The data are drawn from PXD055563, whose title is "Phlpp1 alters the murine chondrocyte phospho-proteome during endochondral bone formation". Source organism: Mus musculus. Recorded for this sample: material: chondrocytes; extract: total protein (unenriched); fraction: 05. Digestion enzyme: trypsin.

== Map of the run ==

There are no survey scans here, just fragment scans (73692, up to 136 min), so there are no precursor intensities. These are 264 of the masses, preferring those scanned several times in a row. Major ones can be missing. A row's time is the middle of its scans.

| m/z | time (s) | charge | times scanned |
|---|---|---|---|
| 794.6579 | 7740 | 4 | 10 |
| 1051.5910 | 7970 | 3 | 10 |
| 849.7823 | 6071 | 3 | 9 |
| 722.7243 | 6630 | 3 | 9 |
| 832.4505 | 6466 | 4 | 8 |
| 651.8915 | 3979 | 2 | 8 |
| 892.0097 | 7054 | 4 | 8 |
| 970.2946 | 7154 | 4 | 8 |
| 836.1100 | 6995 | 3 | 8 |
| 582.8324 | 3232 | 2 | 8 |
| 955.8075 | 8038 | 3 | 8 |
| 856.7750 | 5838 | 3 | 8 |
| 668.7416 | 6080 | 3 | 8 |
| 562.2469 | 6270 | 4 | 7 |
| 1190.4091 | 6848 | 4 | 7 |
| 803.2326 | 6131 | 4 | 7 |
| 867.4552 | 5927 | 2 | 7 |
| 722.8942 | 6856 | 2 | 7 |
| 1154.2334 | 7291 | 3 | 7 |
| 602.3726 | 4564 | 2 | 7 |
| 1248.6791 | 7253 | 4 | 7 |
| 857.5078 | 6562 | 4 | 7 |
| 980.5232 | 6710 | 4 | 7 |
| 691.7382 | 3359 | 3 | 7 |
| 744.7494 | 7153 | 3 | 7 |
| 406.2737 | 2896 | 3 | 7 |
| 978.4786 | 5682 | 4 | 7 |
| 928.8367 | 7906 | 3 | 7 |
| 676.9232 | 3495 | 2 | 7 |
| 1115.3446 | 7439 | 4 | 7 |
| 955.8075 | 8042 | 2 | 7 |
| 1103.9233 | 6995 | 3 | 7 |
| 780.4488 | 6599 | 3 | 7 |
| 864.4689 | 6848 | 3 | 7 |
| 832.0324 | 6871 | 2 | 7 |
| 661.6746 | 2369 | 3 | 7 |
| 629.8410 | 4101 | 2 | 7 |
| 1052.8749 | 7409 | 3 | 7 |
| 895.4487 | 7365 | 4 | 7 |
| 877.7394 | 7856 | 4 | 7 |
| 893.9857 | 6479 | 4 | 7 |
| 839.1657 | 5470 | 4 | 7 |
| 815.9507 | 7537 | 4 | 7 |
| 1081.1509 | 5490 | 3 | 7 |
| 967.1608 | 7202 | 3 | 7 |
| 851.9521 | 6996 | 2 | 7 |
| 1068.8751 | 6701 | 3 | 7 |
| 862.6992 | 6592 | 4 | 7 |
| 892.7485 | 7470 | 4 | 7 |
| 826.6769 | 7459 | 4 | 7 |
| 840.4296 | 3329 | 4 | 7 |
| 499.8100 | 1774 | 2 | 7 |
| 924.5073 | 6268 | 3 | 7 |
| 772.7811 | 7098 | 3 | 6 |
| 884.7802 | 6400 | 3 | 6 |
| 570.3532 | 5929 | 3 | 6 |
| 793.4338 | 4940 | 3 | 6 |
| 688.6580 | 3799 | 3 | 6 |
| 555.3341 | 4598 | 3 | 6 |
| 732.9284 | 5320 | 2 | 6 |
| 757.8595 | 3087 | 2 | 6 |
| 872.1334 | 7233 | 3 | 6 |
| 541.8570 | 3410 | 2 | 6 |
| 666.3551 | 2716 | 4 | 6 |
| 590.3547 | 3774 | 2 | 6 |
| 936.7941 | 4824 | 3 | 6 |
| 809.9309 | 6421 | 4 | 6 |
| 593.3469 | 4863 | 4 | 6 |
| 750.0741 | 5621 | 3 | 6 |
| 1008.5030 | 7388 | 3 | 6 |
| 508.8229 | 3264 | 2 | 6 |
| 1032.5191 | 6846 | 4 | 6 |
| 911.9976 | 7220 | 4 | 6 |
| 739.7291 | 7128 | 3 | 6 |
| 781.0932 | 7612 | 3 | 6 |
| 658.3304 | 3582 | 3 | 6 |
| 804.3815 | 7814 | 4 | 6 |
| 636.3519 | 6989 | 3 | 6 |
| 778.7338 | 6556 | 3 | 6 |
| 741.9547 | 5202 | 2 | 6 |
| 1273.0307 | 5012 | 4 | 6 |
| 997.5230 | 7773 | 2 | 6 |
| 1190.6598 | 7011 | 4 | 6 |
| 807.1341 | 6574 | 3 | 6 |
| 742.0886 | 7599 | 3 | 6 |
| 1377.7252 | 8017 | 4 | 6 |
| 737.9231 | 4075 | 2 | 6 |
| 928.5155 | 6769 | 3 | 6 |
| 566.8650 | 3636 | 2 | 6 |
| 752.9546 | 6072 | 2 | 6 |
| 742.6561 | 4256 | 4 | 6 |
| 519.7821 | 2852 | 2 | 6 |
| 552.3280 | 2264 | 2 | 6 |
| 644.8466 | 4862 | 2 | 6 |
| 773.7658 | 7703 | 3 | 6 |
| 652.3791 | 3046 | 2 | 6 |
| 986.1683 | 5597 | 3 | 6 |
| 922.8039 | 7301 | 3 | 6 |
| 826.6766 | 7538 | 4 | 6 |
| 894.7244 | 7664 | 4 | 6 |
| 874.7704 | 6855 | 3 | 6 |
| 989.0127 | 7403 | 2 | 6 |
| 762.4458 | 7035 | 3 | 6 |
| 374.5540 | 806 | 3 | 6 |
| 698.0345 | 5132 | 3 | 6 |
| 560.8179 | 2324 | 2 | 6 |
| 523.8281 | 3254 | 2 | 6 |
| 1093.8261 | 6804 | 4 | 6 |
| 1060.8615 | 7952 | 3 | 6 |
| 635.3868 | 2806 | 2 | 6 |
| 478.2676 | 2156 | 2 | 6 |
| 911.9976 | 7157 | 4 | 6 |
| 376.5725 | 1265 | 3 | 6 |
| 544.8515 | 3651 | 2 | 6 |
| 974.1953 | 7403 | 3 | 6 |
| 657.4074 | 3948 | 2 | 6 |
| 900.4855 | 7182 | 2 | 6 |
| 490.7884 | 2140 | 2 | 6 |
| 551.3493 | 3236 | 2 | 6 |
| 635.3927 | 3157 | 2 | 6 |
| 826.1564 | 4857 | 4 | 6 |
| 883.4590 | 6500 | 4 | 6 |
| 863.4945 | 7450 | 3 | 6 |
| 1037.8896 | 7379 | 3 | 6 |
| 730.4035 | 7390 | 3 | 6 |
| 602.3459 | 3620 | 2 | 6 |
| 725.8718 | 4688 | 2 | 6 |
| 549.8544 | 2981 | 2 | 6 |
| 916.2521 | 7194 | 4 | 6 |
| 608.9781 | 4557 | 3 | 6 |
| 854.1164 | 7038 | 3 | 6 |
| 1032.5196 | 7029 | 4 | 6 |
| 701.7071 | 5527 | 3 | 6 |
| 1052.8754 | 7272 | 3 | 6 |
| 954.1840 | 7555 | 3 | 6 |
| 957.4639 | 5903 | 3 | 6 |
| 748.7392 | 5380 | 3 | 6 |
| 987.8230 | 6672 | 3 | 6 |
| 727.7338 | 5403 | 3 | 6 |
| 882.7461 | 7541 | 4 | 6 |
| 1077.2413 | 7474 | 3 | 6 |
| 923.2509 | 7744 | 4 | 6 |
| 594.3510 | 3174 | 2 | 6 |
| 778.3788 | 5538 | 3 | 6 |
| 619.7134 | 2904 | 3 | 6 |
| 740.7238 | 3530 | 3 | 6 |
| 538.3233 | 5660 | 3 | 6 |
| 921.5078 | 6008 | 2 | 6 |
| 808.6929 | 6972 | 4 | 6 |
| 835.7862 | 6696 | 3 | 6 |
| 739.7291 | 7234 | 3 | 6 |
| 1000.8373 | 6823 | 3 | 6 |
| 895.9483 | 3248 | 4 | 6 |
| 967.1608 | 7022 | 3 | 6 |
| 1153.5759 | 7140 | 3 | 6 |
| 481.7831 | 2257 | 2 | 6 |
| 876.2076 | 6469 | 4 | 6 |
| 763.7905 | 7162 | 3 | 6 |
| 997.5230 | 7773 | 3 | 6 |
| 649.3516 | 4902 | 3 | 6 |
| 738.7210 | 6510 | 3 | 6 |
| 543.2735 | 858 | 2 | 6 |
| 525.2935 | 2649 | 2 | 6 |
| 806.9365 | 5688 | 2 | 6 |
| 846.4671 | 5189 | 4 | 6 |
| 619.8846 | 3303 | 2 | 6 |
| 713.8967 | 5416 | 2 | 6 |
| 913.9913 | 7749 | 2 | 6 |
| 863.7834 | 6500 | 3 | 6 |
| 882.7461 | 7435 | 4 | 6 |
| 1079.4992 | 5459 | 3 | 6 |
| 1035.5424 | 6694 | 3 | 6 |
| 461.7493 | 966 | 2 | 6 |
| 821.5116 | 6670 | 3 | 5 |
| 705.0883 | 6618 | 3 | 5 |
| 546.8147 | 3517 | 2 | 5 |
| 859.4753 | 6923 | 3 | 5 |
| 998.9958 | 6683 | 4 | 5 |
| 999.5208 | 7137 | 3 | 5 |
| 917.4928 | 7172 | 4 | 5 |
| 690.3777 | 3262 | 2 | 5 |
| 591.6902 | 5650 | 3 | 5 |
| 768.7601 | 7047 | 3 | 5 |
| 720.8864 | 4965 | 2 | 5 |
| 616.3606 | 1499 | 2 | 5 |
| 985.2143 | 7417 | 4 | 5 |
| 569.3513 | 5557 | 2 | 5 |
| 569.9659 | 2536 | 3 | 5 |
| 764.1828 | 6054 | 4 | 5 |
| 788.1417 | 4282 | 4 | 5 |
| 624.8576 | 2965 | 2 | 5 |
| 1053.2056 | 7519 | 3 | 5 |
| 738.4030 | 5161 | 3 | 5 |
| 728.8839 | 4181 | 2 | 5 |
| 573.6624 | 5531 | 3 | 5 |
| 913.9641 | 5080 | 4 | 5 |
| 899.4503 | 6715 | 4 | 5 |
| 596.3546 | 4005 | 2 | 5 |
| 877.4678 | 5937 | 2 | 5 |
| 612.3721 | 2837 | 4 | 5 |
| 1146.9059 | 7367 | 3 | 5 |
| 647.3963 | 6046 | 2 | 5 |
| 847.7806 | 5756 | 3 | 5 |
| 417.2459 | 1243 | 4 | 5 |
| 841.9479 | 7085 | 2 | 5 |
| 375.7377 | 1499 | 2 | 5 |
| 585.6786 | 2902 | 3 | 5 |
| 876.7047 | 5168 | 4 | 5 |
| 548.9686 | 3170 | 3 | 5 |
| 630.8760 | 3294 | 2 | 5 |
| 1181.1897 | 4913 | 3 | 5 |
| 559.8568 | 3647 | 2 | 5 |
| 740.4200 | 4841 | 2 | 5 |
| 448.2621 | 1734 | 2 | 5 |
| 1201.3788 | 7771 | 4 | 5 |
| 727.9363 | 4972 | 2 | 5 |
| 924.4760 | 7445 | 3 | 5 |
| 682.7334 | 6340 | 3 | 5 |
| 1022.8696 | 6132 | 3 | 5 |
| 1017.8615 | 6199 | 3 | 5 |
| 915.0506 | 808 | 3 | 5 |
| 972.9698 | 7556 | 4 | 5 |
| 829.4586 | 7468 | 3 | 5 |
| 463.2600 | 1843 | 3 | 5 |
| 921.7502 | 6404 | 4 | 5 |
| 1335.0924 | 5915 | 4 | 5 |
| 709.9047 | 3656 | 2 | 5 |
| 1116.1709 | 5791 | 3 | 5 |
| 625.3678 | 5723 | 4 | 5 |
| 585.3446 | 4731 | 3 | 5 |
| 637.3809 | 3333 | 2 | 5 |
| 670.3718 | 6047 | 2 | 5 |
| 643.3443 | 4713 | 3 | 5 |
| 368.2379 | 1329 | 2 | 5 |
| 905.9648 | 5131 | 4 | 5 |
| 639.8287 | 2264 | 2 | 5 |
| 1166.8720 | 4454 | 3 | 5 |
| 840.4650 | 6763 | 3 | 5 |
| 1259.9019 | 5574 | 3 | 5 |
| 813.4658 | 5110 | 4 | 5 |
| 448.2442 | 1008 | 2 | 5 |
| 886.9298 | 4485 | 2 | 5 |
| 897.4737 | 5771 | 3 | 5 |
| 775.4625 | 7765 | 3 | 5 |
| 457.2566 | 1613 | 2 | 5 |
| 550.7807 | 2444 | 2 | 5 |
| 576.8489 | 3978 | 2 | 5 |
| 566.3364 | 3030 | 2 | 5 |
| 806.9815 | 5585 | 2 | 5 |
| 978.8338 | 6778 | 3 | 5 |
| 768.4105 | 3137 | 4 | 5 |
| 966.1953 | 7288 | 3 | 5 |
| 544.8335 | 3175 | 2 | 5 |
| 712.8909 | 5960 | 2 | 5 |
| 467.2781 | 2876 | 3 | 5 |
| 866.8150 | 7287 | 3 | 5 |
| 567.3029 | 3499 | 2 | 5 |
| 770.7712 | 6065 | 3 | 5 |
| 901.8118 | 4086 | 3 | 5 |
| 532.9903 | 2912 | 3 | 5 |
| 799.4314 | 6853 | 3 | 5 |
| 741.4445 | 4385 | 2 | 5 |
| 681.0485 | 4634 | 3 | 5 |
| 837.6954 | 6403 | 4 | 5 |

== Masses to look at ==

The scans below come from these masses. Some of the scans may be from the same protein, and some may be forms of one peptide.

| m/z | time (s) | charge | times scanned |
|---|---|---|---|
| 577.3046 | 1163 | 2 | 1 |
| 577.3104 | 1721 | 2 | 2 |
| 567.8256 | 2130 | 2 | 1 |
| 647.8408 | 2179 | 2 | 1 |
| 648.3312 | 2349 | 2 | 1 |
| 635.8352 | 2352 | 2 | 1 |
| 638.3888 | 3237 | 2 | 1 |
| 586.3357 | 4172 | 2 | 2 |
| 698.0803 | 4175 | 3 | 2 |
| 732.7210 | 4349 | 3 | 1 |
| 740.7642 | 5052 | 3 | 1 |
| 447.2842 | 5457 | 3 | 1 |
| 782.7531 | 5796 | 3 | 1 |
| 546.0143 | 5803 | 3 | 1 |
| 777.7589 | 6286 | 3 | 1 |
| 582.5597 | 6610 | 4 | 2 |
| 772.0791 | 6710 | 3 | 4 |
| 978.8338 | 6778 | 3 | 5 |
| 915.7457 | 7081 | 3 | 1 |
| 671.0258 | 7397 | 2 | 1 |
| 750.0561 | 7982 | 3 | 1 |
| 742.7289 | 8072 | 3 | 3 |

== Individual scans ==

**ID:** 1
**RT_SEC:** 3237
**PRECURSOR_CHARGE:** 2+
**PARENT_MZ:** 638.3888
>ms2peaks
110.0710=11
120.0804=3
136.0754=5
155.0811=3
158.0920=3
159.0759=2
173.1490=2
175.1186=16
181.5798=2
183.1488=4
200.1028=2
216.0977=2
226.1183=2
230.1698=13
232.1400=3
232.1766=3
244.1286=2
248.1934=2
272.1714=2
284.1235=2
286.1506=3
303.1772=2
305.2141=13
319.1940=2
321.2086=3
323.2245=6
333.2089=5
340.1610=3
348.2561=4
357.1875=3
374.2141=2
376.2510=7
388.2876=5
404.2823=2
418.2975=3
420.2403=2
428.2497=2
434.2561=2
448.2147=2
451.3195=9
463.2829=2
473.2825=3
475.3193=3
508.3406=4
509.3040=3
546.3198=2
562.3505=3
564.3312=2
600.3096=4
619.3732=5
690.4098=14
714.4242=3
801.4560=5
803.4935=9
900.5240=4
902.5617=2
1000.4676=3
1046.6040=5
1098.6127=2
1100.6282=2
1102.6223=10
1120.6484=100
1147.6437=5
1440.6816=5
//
What it could be:
#1 [TMTpro]-AVSGAIVAQR (confident, 99%)
Peak assignments:
ion	m/z
y1	175.1186
y2	303.1772
y3	374.2141
y4	473.2825
y7	714.4242
y8	801.4560
y9	900.5240
b1	376.2510
b2	475.3193
b3	562.3505
b4	619.3732
b5	690.4098
b6	803.4935
b7	902.5617
y1-NH3	158.0920
y2-NH3	286.1506
y3-NH3	357.1875
a1	348.2561
int SGA	216.0977
int VSG-H2O	226.1183
int VSG	244.1286
whole tag	305.2141

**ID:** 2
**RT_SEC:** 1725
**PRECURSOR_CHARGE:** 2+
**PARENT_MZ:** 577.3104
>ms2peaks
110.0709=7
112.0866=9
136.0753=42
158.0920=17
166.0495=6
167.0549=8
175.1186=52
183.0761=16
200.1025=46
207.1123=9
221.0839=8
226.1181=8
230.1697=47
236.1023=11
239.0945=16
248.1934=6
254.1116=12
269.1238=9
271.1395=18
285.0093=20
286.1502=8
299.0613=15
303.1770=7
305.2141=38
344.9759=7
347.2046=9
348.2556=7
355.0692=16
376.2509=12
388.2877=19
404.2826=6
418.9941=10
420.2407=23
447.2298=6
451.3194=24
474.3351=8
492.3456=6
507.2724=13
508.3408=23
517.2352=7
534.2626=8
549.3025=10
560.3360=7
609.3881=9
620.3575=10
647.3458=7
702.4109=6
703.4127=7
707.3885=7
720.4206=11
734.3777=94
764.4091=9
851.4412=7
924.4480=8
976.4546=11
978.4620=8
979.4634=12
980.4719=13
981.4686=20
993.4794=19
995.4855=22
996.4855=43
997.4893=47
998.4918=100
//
What it could be:
#1 [TMTpro]-DSLSGSQR (confident, 99%)
Peak assignments:
ion	m/z
y1	175.1186
y2	303.1770
y4	447.2298
y5	534.2626
y6	647.3458
y7	734.3777
b1	420.2407
b2	507.2724
b3	620.3575
b4	707.3885
b5	764.4091
b6	851.4412
y1-NH3	158.0920
y2-NH3	286.1502
y5-NH3	517.2352
imm. R-NH3	112.0866
whole tag	305.2141

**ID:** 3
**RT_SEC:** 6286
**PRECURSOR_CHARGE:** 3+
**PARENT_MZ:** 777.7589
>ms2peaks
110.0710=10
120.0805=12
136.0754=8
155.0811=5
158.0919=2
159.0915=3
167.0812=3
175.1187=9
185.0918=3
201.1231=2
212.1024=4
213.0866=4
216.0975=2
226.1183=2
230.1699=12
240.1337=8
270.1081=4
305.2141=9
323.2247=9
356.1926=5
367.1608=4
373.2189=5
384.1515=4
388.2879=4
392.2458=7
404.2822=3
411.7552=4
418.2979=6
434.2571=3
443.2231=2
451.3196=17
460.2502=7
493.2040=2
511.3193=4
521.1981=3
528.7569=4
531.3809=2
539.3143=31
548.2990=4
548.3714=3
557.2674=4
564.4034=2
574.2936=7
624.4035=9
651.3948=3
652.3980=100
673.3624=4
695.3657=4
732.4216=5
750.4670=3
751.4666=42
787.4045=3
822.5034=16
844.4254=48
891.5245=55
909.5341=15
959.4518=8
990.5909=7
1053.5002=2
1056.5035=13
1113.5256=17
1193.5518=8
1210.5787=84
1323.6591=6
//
What it could be:
#1 [TMTpro]-SFLVASVLPGPDGNVNSPTR (confident, 99%)
Peak assignments:
ion	m/z
y1	175.1187
y3	373.2189
y4	460.2502
y5	574.2936
y6	673.3624
y7	787.4045
y8	844.4254
y9	959.4518
y10	1056.5035
y10++	528.7569
y11	1113.5256
y11++	557.2674
y12	1210.5787
y13	1323.6591
b1	392.2458
b2	539.3143
b3	652.3980
b4	751.4666
b5	822.5034
b6	909.5341
y1-NH3	158.0919
y3-NH3	356.1926
y4-NH3	443.2231
y12-NH3	1193.5518
b6-H2O	891.5245
b7-H2O	990.5909
a2	511.3193
a3	624.4035
int PG	155.0811
int SP-H2O	167.0812
int SP	185.0918
int PD	213.0866
int GPD	270.1081
int PGPD	367.1608
int PDGN	384.1515
imm. F	120.0805
whole tag	305.2141

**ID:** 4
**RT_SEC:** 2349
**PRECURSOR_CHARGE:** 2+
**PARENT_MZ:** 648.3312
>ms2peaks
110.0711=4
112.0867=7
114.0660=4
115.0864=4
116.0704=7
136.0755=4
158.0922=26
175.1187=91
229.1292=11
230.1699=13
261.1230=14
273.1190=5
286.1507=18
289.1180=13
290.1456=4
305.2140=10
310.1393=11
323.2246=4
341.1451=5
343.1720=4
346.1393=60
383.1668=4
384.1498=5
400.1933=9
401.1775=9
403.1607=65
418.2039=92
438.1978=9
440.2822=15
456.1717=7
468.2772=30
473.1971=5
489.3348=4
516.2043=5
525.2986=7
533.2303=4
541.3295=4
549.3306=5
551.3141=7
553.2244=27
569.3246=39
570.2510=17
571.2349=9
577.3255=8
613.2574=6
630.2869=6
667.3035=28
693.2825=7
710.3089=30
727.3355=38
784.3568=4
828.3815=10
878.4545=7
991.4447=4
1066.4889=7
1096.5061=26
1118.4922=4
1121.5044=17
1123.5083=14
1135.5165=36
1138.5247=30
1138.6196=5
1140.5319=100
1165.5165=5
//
What it could be:
#1 [TMTpro]-YTPPDQDR (confident, 99%)
Peak assignments:
ion	m/z
y1	175.1187
y2	290.1456
y3	418.2039
y4	533.2303
y5	630.2869
y6	727.3355
y7	828.3815
b1	468.2772
b2	569.3246
b5	878.4545
y1-NH3	158.0922
y2-NH3	273.1190
y3-H2O	400.1933
y3-NH3	401.1775
y4-NH3	516.2043
y5-NH3	613.2574
y6-NH3	710.3089
b2-H2O	551.3141
a1	440.2822
a2	541.3295
int PPD	310.1393
int PDQ	341.1451
int PPDQ	438.1978
int PDQD	456.1717
int PPDQD	553.2244
imm. R-NH3	112.0867
imm. Y	136.0755
whole tag	305.2140

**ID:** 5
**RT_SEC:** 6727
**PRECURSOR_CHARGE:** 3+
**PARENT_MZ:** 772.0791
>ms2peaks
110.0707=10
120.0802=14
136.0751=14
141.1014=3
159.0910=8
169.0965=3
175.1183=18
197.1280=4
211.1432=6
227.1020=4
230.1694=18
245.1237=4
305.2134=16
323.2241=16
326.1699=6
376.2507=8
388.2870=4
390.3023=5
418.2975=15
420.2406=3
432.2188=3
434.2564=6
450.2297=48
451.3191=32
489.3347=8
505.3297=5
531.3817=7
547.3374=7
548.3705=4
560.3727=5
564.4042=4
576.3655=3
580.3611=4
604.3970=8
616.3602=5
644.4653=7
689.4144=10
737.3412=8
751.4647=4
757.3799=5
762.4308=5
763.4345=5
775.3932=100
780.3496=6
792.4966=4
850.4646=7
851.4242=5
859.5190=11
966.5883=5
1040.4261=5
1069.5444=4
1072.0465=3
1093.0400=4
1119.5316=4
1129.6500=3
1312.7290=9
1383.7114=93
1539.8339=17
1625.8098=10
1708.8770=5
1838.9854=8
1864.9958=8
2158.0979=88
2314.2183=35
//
What it could be:
#1 [TMTpro]-AIAELGIYPAVDPLDSTSR and a sodium ion in place of a proton (+21.982 Da), position not fixed by the fragments (tentative, 40%)
Peak assignments:
ion	m/z
y1	175.1183
y4	450.2297
y7	775.3932
y15	1625.8098
b1	376.2507
b2	489.3347
b3	560.3727
b4	689.4144
b6	859.5190
b12	1539.8339
b15	1864.9958
y2-NH3	245.1237
y4-H2O	432.2188
y7-H2O	757.3799
p	2314.2183
int PLD	326.1699
imm. Y	136.0751
whole tag	305.2134

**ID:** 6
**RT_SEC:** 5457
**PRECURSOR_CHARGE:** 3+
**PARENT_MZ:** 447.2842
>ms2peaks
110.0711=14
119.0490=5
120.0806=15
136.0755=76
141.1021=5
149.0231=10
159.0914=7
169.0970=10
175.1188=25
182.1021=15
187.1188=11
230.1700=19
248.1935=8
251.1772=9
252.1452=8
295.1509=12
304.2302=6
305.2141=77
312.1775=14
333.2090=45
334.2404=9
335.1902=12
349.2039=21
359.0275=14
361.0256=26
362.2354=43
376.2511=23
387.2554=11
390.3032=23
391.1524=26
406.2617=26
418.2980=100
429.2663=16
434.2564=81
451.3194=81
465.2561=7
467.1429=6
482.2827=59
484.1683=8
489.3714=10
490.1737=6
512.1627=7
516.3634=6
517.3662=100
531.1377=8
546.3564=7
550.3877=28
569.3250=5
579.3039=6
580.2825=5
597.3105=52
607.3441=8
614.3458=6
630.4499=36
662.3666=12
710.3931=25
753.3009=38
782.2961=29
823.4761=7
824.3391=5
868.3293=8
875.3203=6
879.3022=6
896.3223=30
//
What it could be:
#1 [TMTpro]-LVLLDGIHR (confident, 99%)
Peak assignments:
ion	m/z
y1	175.1188
y2	312.1775
y4	482.2827
y5	597.3105
y6	710.3931
y7	823.4761
b1	418.2980
b2	517.3662
b3	630.4499
y2-NH3	295.1509
y4-NH3	465.2561
y5-H2O	579.3039
y5-NH3	580.2825
a1	390.3032
a2	489.3714
imm. H	110.0711
whole tag	305.2141

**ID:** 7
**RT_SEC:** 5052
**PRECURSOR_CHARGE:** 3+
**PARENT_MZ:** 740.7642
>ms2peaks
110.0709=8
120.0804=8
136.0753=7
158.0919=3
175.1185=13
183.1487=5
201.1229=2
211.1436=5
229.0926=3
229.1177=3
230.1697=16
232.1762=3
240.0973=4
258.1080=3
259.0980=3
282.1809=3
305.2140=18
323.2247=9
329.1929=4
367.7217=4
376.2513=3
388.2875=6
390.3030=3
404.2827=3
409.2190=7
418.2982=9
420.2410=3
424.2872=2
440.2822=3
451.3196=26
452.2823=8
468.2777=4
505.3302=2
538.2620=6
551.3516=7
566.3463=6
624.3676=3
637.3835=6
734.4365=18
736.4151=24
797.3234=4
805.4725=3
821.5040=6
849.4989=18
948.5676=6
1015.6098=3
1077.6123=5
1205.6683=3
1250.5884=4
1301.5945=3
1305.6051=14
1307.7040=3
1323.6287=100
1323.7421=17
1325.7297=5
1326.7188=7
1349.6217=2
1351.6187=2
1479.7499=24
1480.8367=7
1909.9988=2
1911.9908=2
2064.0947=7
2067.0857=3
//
What it could be:
#1 [TMTpro]-ISSSGIVEQPLAPADK[TMTpro] (confident, 99%)
Peak assignments:
ion	m/z
y1	451.3196
y2	566.3463
y3	637.3835
y4	734.4365
y4++	367.7217
y5	805.4725
y7	1015.6098
b1	418.2982
b2	505.3302
b5	736.4151
b6	849.4989
b7	948.5676
b8	1077.6123
b9	1205.6683
a1	390.3030
a6	821.5040
int PLA	282.1809
whole tag	305.2140

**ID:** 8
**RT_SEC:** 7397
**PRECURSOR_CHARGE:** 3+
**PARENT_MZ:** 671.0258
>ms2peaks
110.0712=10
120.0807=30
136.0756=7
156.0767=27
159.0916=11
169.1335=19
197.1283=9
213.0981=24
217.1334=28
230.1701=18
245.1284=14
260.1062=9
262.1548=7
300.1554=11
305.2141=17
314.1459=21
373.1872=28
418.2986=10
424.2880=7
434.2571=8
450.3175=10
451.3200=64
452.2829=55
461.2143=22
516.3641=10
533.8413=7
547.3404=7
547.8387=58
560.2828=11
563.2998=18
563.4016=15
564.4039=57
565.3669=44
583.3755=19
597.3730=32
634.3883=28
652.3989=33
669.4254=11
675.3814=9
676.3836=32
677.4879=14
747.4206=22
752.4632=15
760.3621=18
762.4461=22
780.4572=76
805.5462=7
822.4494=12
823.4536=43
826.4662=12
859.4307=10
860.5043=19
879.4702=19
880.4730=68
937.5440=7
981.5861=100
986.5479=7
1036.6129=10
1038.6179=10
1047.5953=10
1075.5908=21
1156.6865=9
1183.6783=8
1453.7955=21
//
What it could be:
#1 [TMTpro]-FLSQPFQVAEVFTGH (confident, 99%)
Peak assignments:
ion	m/z
y1	156.0767
y2	213.0981
y3	314.1459
y4	461.2143
y5	560.2828
y7	760.3621
y8	859.4307
b1	452.2829
b2	565.3669
b3	652.3989
b4	780.4572
b3-H2O	634.3883
b4-H2O	762.4461
a1	424.2880
a4	752.4632
int VAE	300.1554
int QPF	373.1872
imm. H	110.0712
imm. F	120.0807
whole tag	305.2141

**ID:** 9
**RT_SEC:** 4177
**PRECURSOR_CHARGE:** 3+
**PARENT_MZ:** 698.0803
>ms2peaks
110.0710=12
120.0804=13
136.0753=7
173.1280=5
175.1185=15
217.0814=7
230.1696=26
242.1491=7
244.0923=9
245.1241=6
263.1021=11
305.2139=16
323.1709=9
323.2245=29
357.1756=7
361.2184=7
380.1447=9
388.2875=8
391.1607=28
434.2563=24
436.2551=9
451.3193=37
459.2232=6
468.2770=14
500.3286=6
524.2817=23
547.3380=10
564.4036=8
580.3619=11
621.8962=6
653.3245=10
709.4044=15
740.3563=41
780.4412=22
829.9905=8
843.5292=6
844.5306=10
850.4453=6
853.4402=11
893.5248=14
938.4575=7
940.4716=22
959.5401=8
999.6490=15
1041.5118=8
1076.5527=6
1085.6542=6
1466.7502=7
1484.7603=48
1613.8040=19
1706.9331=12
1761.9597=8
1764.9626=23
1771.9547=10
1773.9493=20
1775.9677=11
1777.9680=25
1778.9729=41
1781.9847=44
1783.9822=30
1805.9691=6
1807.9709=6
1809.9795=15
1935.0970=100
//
What it could be:
#1 [TMTpro]-EISSESRPPQILK[TMTpro] (fairly confident, 90%)
Peak assignments:
ion	m/z
y1	451.3193
y2	564.4036
y6	999.6490
y6++	500.3286
y8++	621.8962
y12++	829.9905
b1	434.2563
b2	547.3380
b5	850.4453
b7-NH3	1076.5527
whole tag	305.2139

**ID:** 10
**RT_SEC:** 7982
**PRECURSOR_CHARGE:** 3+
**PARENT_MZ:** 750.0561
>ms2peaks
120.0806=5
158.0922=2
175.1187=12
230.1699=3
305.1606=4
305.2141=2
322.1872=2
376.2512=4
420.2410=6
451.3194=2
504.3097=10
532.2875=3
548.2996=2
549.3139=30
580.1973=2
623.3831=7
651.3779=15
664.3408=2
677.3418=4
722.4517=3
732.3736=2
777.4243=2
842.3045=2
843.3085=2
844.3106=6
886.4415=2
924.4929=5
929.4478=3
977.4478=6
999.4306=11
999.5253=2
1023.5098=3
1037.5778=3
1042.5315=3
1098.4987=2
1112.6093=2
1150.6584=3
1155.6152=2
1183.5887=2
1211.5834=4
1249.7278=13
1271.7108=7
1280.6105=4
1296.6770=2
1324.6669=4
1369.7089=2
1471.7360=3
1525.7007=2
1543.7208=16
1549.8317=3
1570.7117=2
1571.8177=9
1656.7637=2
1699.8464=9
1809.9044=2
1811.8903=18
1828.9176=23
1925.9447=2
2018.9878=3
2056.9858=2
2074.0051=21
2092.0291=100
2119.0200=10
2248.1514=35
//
What it could be:
#1 [TMTpro]-DQEGQDVLLFIDNIFR, carrying a sodium ion in place of a proton (+21.982 Da) at an undetermined site (fairly confident, 90%)
Peak assignments:
ion	m/z
y1	175.1187
y2	322.1872
y4	549.3139
y5	664.3408
y6	777.4243
y7	924.4929
y8	1037.5778
y9	1150.6584
y10	1249.7278
y13	1571.8177
y15	1828.9176
b1	420.2410
b2	548.2996
b3	677.3418
b6	999.4306
b7	1098.4987
b8	1211.5834
b9	1324.6669
b10	1471.7360
b12	1699.8464
y1-NH3	158.0922
y2-NH3	305.1606
y4-NH3	532.2875
y11-NH3	1369.7089
y15-NH3	1811.8903
a8	1183.5887
a9	1296.6770
p	2248.1514
imm. F	120.0806
whole tag	305.2141

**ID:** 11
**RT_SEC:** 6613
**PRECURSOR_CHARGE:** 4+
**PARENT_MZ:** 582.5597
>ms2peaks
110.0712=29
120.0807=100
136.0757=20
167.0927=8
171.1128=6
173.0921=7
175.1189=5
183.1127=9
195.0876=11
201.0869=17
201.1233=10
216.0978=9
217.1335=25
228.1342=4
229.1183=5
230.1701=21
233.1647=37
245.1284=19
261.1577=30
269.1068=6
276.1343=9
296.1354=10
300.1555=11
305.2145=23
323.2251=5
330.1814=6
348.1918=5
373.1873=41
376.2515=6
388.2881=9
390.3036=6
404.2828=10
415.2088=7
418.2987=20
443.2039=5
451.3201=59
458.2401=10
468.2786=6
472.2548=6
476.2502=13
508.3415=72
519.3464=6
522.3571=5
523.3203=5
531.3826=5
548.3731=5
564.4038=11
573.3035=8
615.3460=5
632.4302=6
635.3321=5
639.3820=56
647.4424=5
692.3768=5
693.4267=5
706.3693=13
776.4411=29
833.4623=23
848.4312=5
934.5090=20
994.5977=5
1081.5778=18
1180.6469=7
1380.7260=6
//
What it could be:
#1 FLSQPFQVAEVFTGHMGK[TMTpro] (confident, 99%)
Peak assignments:
ion	m/z
y1	451.3201
y2	508.3415
y3	639.3820
y4	776.4411
y5	833.4623
y6	934.5090
y7	1081.5778
y8	1180.6469
y10	1380.7260
b2	261.1577
b3	348.1918
b4	476.2502
b5	573.3035
b7	848.4312
b3-H2O	330.1814
b4-H2O	458.2401
a2	233.1647
int GH-CO	167.0927
int VA	171.1128
int AE-CO	173.0921
int LS-H2O	183.1127
int GH	195.0876
int AE	201.0869
int LS	201.1233
int SQ	216.0978
int PF-CO	217.1335
int QV	228.1342
int EV	229.1183
int PF	245.1284
int HM	269.1068
int FQ	276.1343
int TGH	296.1354
int VAE	300.1555
int QPF	373.1873
int FTGH	443.2039
int PFQV	472.2548
imm. H	110.0712
imm. F	120.0807
whole tag	305.2145

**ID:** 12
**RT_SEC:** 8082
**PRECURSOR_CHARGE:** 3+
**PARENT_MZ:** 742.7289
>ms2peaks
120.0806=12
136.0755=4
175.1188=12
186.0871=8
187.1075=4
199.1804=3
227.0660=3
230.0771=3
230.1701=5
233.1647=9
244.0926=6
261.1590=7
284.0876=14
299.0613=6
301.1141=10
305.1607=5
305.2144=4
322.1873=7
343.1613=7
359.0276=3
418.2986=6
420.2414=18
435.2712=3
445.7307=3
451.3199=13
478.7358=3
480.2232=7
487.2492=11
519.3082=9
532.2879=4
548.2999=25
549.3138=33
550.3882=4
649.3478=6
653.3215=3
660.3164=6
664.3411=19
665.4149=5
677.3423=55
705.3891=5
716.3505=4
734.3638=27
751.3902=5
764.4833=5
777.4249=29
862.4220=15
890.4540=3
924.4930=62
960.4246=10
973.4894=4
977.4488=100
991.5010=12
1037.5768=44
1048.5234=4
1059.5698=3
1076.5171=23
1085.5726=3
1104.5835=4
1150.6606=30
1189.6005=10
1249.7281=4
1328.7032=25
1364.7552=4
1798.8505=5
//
Compared with scan 10, the neutral mass is about 21.98 Da lighter. The peaks in common include that scan's y2, y4, y5, y6, y7, y8, y9 and y10. Shifted by that mass: scan 10's b6 to 977.4488, b7 to 1076.5171, b8 to 1189.6005.
What it could be:
#1 [TMTpro]-DQEGQDVLLFIDNIFR (confident, 99%)
Peak assignments:
ion	m/z
y1	175.1188
y2	322.1873
y3	435.2712
y4	549.3138
y5	664.3411
y6	777.4249
y7	924.4930
y8	1037.5768
y9	1150.6606
y10	1249.7281
y11	1364.7552
b1	420.2414
b2	548.2999
b3	677.3423
b4	734.3638
b5	862.4220
b6	977.4488
b7	1076.5171
b8	1189.6005
y2-NH3	305.1607
y4-NH3	532.2879
b3-NH3	660.3164
b4-H2O	716.3505
b6-NH3	960.4246
a3	649.3478
a7	1048.5234
int GQ	186.0871
int DN	230.0771
int LF-CO	233.1647
int QD	244.0926
int LF	261.1590
int GQD	301.1141
int QDV	343.1613
imm. F	120.0806
whole tag	305.2144

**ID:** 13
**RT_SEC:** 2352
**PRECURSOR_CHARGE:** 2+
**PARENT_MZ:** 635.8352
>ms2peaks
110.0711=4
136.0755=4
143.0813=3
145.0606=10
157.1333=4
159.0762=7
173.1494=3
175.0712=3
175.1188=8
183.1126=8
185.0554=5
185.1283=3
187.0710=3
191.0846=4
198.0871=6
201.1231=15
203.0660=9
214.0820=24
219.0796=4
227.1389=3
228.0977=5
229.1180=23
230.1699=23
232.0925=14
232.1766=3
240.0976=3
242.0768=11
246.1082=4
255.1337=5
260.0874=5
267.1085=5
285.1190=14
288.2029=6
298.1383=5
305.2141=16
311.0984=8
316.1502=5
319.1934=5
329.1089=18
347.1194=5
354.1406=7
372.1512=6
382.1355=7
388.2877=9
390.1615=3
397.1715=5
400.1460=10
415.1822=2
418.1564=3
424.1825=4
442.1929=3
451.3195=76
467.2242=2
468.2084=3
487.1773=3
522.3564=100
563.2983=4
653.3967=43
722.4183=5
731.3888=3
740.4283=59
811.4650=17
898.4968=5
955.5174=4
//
What it could be:
#1 LDSGSASMAK[TMTpro] (confident, 99%)
Peak assignments:
ion	m/z
y1	451.3195
y2	522.3564
y3	653.3967
y4	740.4283
y5	811.4650
y6	898.4968
y7	955.5174
b2	229.1180
b3	316.1502
y4-H2O	722.4183
b3-H2O	298.1383
b5-H2O	442.1929
a2	201.1231
int SG	145.0606
int SA	159.0762
int DS-CO	175.0712
int DS-H2O	185.0554
int SM-CO	191.0846
int DS	203.0660
int SGS-H2O	214.0820
int SM	219.0796
int SAS-H2O	228.0977
int SGS	232.0925
int DSG-H2O	242.0768
int SAS	246.1082
int DSG	260.0874
int DSGS	347.1194
whole tag	305.2141

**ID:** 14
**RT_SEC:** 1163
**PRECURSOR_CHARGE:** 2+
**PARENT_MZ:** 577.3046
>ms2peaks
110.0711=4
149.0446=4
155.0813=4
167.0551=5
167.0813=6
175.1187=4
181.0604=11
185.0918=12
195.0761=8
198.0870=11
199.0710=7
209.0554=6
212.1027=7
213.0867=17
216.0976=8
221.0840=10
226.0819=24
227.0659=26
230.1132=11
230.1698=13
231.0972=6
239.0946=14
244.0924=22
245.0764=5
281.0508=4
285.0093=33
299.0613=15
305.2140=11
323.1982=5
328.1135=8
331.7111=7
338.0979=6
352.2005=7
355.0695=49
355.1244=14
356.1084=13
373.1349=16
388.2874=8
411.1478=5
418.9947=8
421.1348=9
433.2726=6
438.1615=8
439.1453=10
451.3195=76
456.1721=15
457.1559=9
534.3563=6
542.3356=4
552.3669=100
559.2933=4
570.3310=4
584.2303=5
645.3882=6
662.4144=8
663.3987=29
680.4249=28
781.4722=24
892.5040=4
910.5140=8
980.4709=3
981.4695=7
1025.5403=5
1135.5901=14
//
What it could be:
#1 QDETQTK[TMTpro] (confident, 99%)
Peak assignments:
ion	m/z
y1	451.3195
y2	552.3669
y3	680.4249
y4	781.4722
y5	910.5140
y6	1025.5403
b2	244.0924
b3	373.1349
y2-H2O	534.3563
y3-H2O	662.4144
y3-NH3	663.3987
y5-H2O	892.5040
b2-H2O	226.0819
b2-NH3	227.0659
b3-H2O	355.1244
b3-NH3	356.1084
b4-H2O	456.1721
b4-NH3	457.1559
b5-H2O	584.2303
a2	216.0976
int TQ-H2O	212.1027
int ET-H2O	213.0867
int TQ	230.1132
int ET	231.0972
int DE	245.0764
whole tag	305.2140

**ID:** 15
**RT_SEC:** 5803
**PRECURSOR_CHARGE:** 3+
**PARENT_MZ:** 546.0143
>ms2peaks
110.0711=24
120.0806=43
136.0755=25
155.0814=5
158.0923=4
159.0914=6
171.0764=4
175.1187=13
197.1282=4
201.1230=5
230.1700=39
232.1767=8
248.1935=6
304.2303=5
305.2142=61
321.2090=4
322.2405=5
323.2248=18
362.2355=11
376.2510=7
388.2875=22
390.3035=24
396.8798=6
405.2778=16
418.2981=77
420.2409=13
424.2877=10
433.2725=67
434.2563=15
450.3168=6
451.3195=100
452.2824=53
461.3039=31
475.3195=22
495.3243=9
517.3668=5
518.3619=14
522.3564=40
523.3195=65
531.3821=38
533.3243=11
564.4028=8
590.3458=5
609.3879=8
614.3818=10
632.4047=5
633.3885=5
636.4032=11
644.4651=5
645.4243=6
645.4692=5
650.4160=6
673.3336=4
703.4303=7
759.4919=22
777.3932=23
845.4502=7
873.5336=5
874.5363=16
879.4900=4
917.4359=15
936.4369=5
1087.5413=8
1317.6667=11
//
What it could be:
#1 [TMTpro]-IILDNLQAK[TMTpro] (confident, 98%)
Peak assignments:
ion	m/z
y1	451.3195
y2	522.3564
y3	650.4160
b1	418.2981
b2	531.3821
b3	644.4651
b4	759.4919
b5	873.5336
y3-H2O	632.4047
y3-NH3	633.3885
a1	390.3035
whole tag	305.2142

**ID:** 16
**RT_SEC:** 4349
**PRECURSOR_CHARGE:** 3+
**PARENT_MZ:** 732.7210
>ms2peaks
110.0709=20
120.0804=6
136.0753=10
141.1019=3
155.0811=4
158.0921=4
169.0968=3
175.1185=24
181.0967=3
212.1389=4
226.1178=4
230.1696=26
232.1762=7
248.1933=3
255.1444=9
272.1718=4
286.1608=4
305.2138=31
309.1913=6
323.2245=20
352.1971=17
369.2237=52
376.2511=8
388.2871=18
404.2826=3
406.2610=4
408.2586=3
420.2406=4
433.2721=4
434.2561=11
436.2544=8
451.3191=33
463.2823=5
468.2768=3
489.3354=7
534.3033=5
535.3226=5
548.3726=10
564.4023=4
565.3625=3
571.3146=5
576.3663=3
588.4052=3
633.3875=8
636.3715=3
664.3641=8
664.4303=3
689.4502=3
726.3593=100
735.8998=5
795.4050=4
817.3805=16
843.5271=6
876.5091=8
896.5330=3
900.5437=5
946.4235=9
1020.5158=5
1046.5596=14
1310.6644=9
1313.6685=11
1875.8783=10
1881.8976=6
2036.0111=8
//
What it could be:
#1 [TMTpro]-MVEMQK[TMTpro]DPMEPPR (confident, 99%)
Peak assignments:
ion	m/z
y1	175.1185
y2	272.1718
y3	369.2237
y6	726.3593
b1	436.2544
b2	535.3226
b3	664.3641
b4	795.4050
b7++	735.8998
y1-NH3	158.0921
y2-NH3	255.1444
y3-NH3	352.1971
a1	408.2586
a3	636.3715
whole tag	305.2138

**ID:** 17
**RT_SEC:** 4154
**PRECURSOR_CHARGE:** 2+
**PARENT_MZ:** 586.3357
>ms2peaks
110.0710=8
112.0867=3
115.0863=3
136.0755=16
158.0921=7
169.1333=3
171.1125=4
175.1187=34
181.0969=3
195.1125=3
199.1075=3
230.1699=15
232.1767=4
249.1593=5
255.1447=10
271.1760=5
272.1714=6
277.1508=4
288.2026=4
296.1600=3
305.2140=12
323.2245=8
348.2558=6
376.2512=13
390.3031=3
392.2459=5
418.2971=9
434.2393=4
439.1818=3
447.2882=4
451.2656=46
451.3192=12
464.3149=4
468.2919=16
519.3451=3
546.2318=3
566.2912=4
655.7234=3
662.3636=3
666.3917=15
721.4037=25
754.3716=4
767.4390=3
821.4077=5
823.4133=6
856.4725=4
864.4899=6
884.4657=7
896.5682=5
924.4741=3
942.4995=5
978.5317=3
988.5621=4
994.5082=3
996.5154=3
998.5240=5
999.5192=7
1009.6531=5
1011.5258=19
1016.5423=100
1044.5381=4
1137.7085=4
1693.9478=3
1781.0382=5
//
What it could be:
#1 [TMTpro]-LTSDYLR (confident, 99%)
Peak assignments:
ion	m/z
y1	175.1187
y2	288.2026
y3	451.2656
y4	566.2912
y6	754.3716
b1	418.2971
b2	519.3451
b4	721.4037
b5	884.4657
y1-NH3	158.0921
y2-NH3	271.1760
y3-NH3	434.2393
a1	390.3031
a5	856.4725
imm. R-NH3	112.0867
imm. Y	136.0755
whole tag	305.2140

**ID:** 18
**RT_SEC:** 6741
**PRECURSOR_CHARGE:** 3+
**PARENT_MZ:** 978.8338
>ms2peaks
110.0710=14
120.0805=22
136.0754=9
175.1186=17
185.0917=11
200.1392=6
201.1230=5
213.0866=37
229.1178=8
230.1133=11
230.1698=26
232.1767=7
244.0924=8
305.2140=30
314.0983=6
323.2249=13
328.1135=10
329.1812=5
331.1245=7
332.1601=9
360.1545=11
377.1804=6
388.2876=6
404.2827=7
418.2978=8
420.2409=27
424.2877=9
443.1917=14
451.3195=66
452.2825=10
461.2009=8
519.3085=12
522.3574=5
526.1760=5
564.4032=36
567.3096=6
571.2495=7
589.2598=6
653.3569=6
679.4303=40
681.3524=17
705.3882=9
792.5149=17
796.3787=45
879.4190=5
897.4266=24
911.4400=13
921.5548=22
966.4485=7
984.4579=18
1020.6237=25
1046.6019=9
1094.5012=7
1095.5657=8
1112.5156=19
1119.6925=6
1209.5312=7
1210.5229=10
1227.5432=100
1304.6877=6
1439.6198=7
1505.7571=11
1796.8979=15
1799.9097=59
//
What it could be:
#1 [TMTpro]-DFNDTSQDPDFTQVVELDLK[TMTpro] (confident, 99%)
Peak assignments:
ion	m/z
y1	451.3195
y2	564.4032
y3	679.4303
y4	792.5149
y5	921.5548
y6	1020.6237
y7	1119.6925
b1	420.2409
b2	567.3096
b3	681.3524
b4	796.3787
b5	897.4266
b6	984.4579
b7	1112.5156
b8	1227.5432
b10	1439.6198
b5-H2O	879.4190
b6-H2O	966.4485
b7-H2O	1094.5012
b8-H2O	1209.5312
b8-NH3	1210.5229
a3	653.3569
int DP-CO	185.0917
int VE-CO	201.1230
int DP	213.0866
int VE	229.1178
int TQ	230.1133
int QD	244.0924
int DPD	328.1135
int TQV	329.1812
int NDT	331.1245
int PDF	360.1545
int FTQ	377.1804
int PDFT	461.2009
int PDFTQ	589.2598
imm. F	120.0805
whole tag	305.2140

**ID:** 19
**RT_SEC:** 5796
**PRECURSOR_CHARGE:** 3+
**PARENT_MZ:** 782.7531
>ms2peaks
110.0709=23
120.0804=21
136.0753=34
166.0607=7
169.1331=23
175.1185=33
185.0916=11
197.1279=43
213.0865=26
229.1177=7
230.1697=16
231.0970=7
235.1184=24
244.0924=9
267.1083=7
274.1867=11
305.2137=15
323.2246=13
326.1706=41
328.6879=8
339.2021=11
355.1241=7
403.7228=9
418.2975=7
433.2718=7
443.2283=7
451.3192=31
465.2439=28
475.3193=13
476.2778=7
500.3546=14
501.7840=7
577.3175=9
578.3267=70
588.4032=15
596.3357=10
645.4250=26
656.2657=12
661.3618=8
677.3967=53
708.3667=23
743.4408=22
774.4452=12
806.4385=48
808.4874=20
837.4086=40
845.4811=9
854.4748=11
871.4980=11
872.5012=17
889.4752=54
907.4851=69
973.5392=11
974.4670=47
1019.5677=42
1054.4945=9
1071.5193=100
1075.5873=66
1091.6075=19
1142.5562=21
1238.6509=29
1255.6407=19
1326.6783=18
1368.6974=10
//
What it could be:
#1 [TMTpro]-C[Carbamidomethyl]LVETLALAPHEEYIQR (confident, 99%)
Peak assignments:
ion	m/z
y1	175.1185
y5	708.3667
y6	837.4086
y7	974.4670
y8	1071.5193
y9	1142.5562
y10	1255.6407
y11	1326.6783
b1	465.2439
b2	578.3267
b3	677.3967
b4	806.4385
b5	907.4851
b7	1091.6075
y8-NH3	1054.4945
b5-H2O	889.4752
int ET-H2O	213.0865
int VE	229.1177
int ET	231.0970
int PH	235.1184
int HE	267.1083
int PHEEY	656.2657
imm. H	110.0709
imm. Y	136.0753
whole tag	305.2137

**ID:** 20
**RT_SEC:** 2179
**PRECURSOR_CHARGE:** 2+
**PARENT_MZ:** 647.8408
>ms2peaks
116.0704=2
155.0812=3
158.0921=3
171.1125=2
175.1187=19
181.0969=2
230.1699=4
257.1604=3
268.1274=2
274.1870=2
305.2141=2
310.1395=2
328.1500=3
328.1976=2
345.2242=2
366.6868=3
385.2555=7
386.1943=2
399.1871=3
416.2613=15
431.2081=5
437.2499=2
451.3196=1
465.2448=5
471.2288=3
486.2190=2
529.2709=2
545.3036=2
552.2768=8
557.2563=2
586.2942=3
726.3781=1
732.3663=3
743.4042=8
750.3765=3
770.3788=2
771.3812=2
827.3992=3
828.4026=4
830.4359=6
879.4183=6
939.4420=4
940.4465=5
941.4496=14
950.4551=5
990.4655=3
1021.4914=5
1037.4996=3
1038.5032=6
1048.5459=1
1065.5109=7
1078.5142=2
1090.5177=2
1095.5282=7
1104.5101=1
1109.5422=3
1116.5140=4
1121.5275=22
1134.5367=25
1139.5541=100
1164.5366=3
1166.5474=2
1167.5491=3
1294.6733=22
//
What it could be:
#1 [TMTpro]-C[Carbamidomethyl]SPTEAAVR (confident, 99%)
Peak assignments:
ion	m/z
y1	175.1187
y2	274.1870
y3	345.2242
y4	416.2613
y5	545.3036
y7	743.4042
y8	830.4359
b1	465.2448
b2	552.2768
b4	750.3765
b5	879.4183
b6	950.4551
b7	1021.4914
y1-NH3	158.0921
y2-NH3	257.1604
y3-NH3	328.1976
y7-NH3	726.3781
b4-H2O	732.3663
a1	437.2499
p	1294.6733
int PTE-H2O	310.1395
int PTE	328.1500
int PTEA	399.1871
whole tag	305.2141

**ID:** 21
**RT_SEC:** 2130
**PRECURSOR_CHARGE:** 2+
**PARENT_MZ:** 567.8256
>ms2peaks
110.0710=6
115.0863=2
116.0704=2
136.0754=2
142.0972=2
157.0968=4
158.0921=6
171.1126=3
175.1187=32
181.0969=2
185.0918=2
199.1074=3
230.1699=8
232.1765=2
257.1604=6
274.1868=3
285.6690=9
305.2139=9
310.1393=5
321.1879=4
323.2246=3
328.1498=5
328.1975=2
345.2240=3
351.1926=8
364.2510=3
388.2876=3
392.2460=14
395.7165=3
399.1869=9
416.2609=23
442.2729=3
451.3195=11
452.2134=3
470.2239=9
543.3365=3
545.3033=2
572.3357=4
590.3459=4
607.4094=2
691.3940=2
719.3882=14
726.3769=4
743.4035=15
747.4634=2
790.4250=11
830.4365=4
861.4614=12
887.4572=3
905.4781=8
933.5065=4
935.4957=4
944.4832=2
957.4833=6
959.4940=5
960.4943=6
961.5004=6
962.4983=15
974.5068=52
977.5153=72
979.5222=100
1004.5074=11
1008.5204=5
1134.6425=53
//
Compared with scan 20, this peptide measures about 160.03 Da lighter. Shared peaks include scan 20's y1, y2, y3, y4, y5 and y7. Moved by the same mass: that scan's b2 to 392.2460 (b1 here), b4 to 590.3459 (b3 here), b5 to 719.3882 (b4 here), b6 to 790.4250 (b5 here), b7 to 861.4614 (b6 here).
What it could be:
#1 [TMTpro]-SPTEAAVR (confident, 99%)
Peak assignments:
ion	m/z
y1	175.1187
y2	274.1868
y3	345.2240
y4	416.2609
y5	545.3033
y7	743.4035
b1	392.2460
b3	590.3459
b4	719.3882
b5	790.4250
b6	861.4614
y1-NH3	158.0921
y2-NH3	257.1604
y3-NH3	328.1975
y7-NH3	726.3769
b3-H2O	572.3357
a1	364.2510
a4	691.3940
p	1134.6425
int PTE-H2O	310.1393
int PTE	328.1498
int PTEA	399.1869
int PTEAA	470.2239
whole tag	305.2139

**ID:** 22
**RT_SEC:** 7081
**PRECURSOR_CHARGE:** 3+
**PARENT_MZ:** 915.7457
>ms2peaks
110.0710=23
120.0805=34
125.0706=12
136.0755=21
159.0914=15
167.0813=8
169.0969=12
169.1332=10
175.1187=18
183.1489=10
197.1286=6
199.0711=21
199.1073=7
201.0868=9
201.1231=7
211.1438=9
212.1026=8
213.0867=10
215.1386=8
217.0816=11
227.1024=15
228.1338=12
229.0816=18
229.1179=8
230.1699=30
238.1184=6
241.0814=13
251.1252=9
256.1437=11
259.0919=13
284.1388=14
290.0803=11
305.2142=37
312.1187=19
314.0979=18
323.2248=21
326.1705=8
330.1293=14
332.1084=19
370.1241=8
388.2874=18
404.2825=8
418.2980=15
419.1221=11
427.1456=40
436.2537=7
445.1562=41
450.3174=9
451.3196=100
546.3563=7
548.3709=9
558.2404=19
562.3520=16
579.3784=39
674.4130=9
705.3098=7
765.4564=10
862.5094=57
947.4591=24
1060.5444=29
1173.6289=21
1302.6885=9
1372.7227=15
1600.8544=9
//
What it could be:
#1 [Acetyl]-ADTDLFMEC[Carbamidomethyl]EEEELEPWQK[TMTpro] (confident, 99%)
Peak assignments:
ion	m/z
y1	451.3196
y2	579.3784
y3	765.4564
y4	862.5094
b2	229.0816
b3	330.1293
b4	445.1562
b5	558.2404
b6	705.3098
y2-NH3	562.3520
b3-H2O	312.1187
b4-H2O	427.1456
a2	201.0868
int DT-H2O	199.0711
int EP-CO	199.1073
int DL-CO	201.1231
int DT	217.0816
int EP	227.1024
int DL	229.1179
int EE-H2O	241.0814
int PW-CO	256.1437
int EE	259.0919
int PW	284.1388
int EC[Carbamidomethyl]	290.0803
int DTD-H2O	314.0979
int DTD	332.1084
int EC[Carbamidomethyl]E	419.1221
imm. F	120.0805
imm. W	159.0914
whole tag	305.2142

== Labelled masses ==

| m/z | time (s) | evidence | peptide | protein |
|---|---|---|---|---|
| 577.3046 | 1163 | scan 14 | QDETQTK[TMTpro] | Ctnna1 |
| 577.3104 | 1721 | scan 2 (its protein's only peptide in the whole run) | [TMTpro]-DSLSGSQR | Tsc1 (rests on one peptide) |
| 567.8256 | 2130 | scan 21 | [TMTpro]-SPTEAAVR | Hapln1 |
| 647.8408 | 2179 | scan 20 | [TMTpro]-C[Carbamidomethyl]SPTEAAVR | Hapln1 |
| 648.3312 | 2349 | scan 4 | [TMTpro]-YTPPDQDR | Hapln1 |
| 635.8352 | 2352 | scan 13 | LDSGSASMAK[TMTpro] | Acadl |
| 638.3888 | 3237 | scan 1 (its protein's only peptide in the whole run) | [TMTpro]-AVSGAIVAQR | Plekha1 (rests on one peptide) |
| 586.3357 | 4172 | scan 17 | [TMTpro]-LTSDYLR | Hapln1 |
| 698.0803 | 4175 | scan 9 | [TMTpro]-EISSESRPPQILK[TMTpro] | Tmtc3 |
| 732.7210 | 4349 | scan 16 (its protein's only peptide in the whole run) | [TMTpro]-MVEMQK[TMTpro]DPMEPPR | Snw1 (rests on one peptide) |
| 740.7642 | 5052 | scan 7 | [TMTpro]-ISSSGIVEQPLAPADK[TMTpro] | Tmtc3 |
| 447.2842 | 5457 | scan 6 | [TMTpro]-LVLLDGIHR | Vwa8 |
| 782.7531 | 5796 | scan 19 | [TMTpro]-C[Carbamidomethyl]LVETLALAPHEEYIQR | Tmtc3 |
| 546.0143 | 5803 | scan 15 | [TMTpro]-IILDNLQAK[TMTpro] | Vwa8 |
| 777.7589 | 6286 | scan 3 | [TMTpro]-SFLVASVLPGPDGNVNSPTR | Pogz |
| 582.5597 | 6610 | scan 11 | FLSQPFQVAEVFTGHMGK[TMTpro] | Atp5f1b |
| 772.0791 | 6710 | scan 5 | [TMTpro]-AIAELGIYPAVDPLDSTSR and a sodium ion in place of a proton (+21.982 Da), position not fixed by the fragments (only a guess) | Atp5f1b, if the peptide is right |
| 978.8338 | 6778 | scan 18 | [TMTpro]-DFNDTSQDPDFTQVVELDLK[TMTpro] | Aco1 |
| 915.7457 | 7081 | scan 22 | [Acetyl]-ADTDLFMEC[Carbamidomethyl]EEEELEPWQK[TMTpro] | Pogz |
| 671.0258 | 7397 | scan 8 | [TMTpro]-FLSQPFQVAEVFTGH | Atp5f1b |
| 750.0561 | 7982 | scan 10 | [TMTpro]-DQEGQDVLLFIDNIFR plus a sodium ion in place of a proton (+21.982 Da), site not determined | Atp5f1b |
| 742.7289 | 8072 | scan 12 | [TMTpro]-DQEGQDVLLFIDNIFR | Atp5f1b |

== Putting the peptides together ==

- Scans 3 and 22: 2 peptides of Pogo transposable element with ZNF domain (Pogz, Q8BZH4). These scans cover residues 2-20 and 1318-1337 of its 1409 residues.
- Scans 4, 17, 20 and 21: 4 peptides of Hyaluronan and proteoglycan link protein 1 (Hapln1, Q9QUP5). These scans cover residues 23-30, 86-92 and 327-335 of its 356 residues.
- Scans 6 and 15: 2 peptides of von Willebrand factor A domain-containing protein 8 (Vwa8, Q8CC88). These scans cover residues 509-517 and 1656-1664 of its 1905 residues.
- Scans 7, 9 and 19: 3 peptides of Protein O-mannosyl-transferase TMTC3 (Tmtc3, Q8BRH0). These scans cover residues 798-814, 823-838 and 855-867 of its 920 residues.
- Scans 8, 10, 11 and 12: 3 peptides of ATP synthase F(1) complex catalytic subunit beta, mitochondrial (Atp5f1b, P56480). These scans cover residues 295-310 and 463-480 of its 529 residues. Scan 5 may belong here too.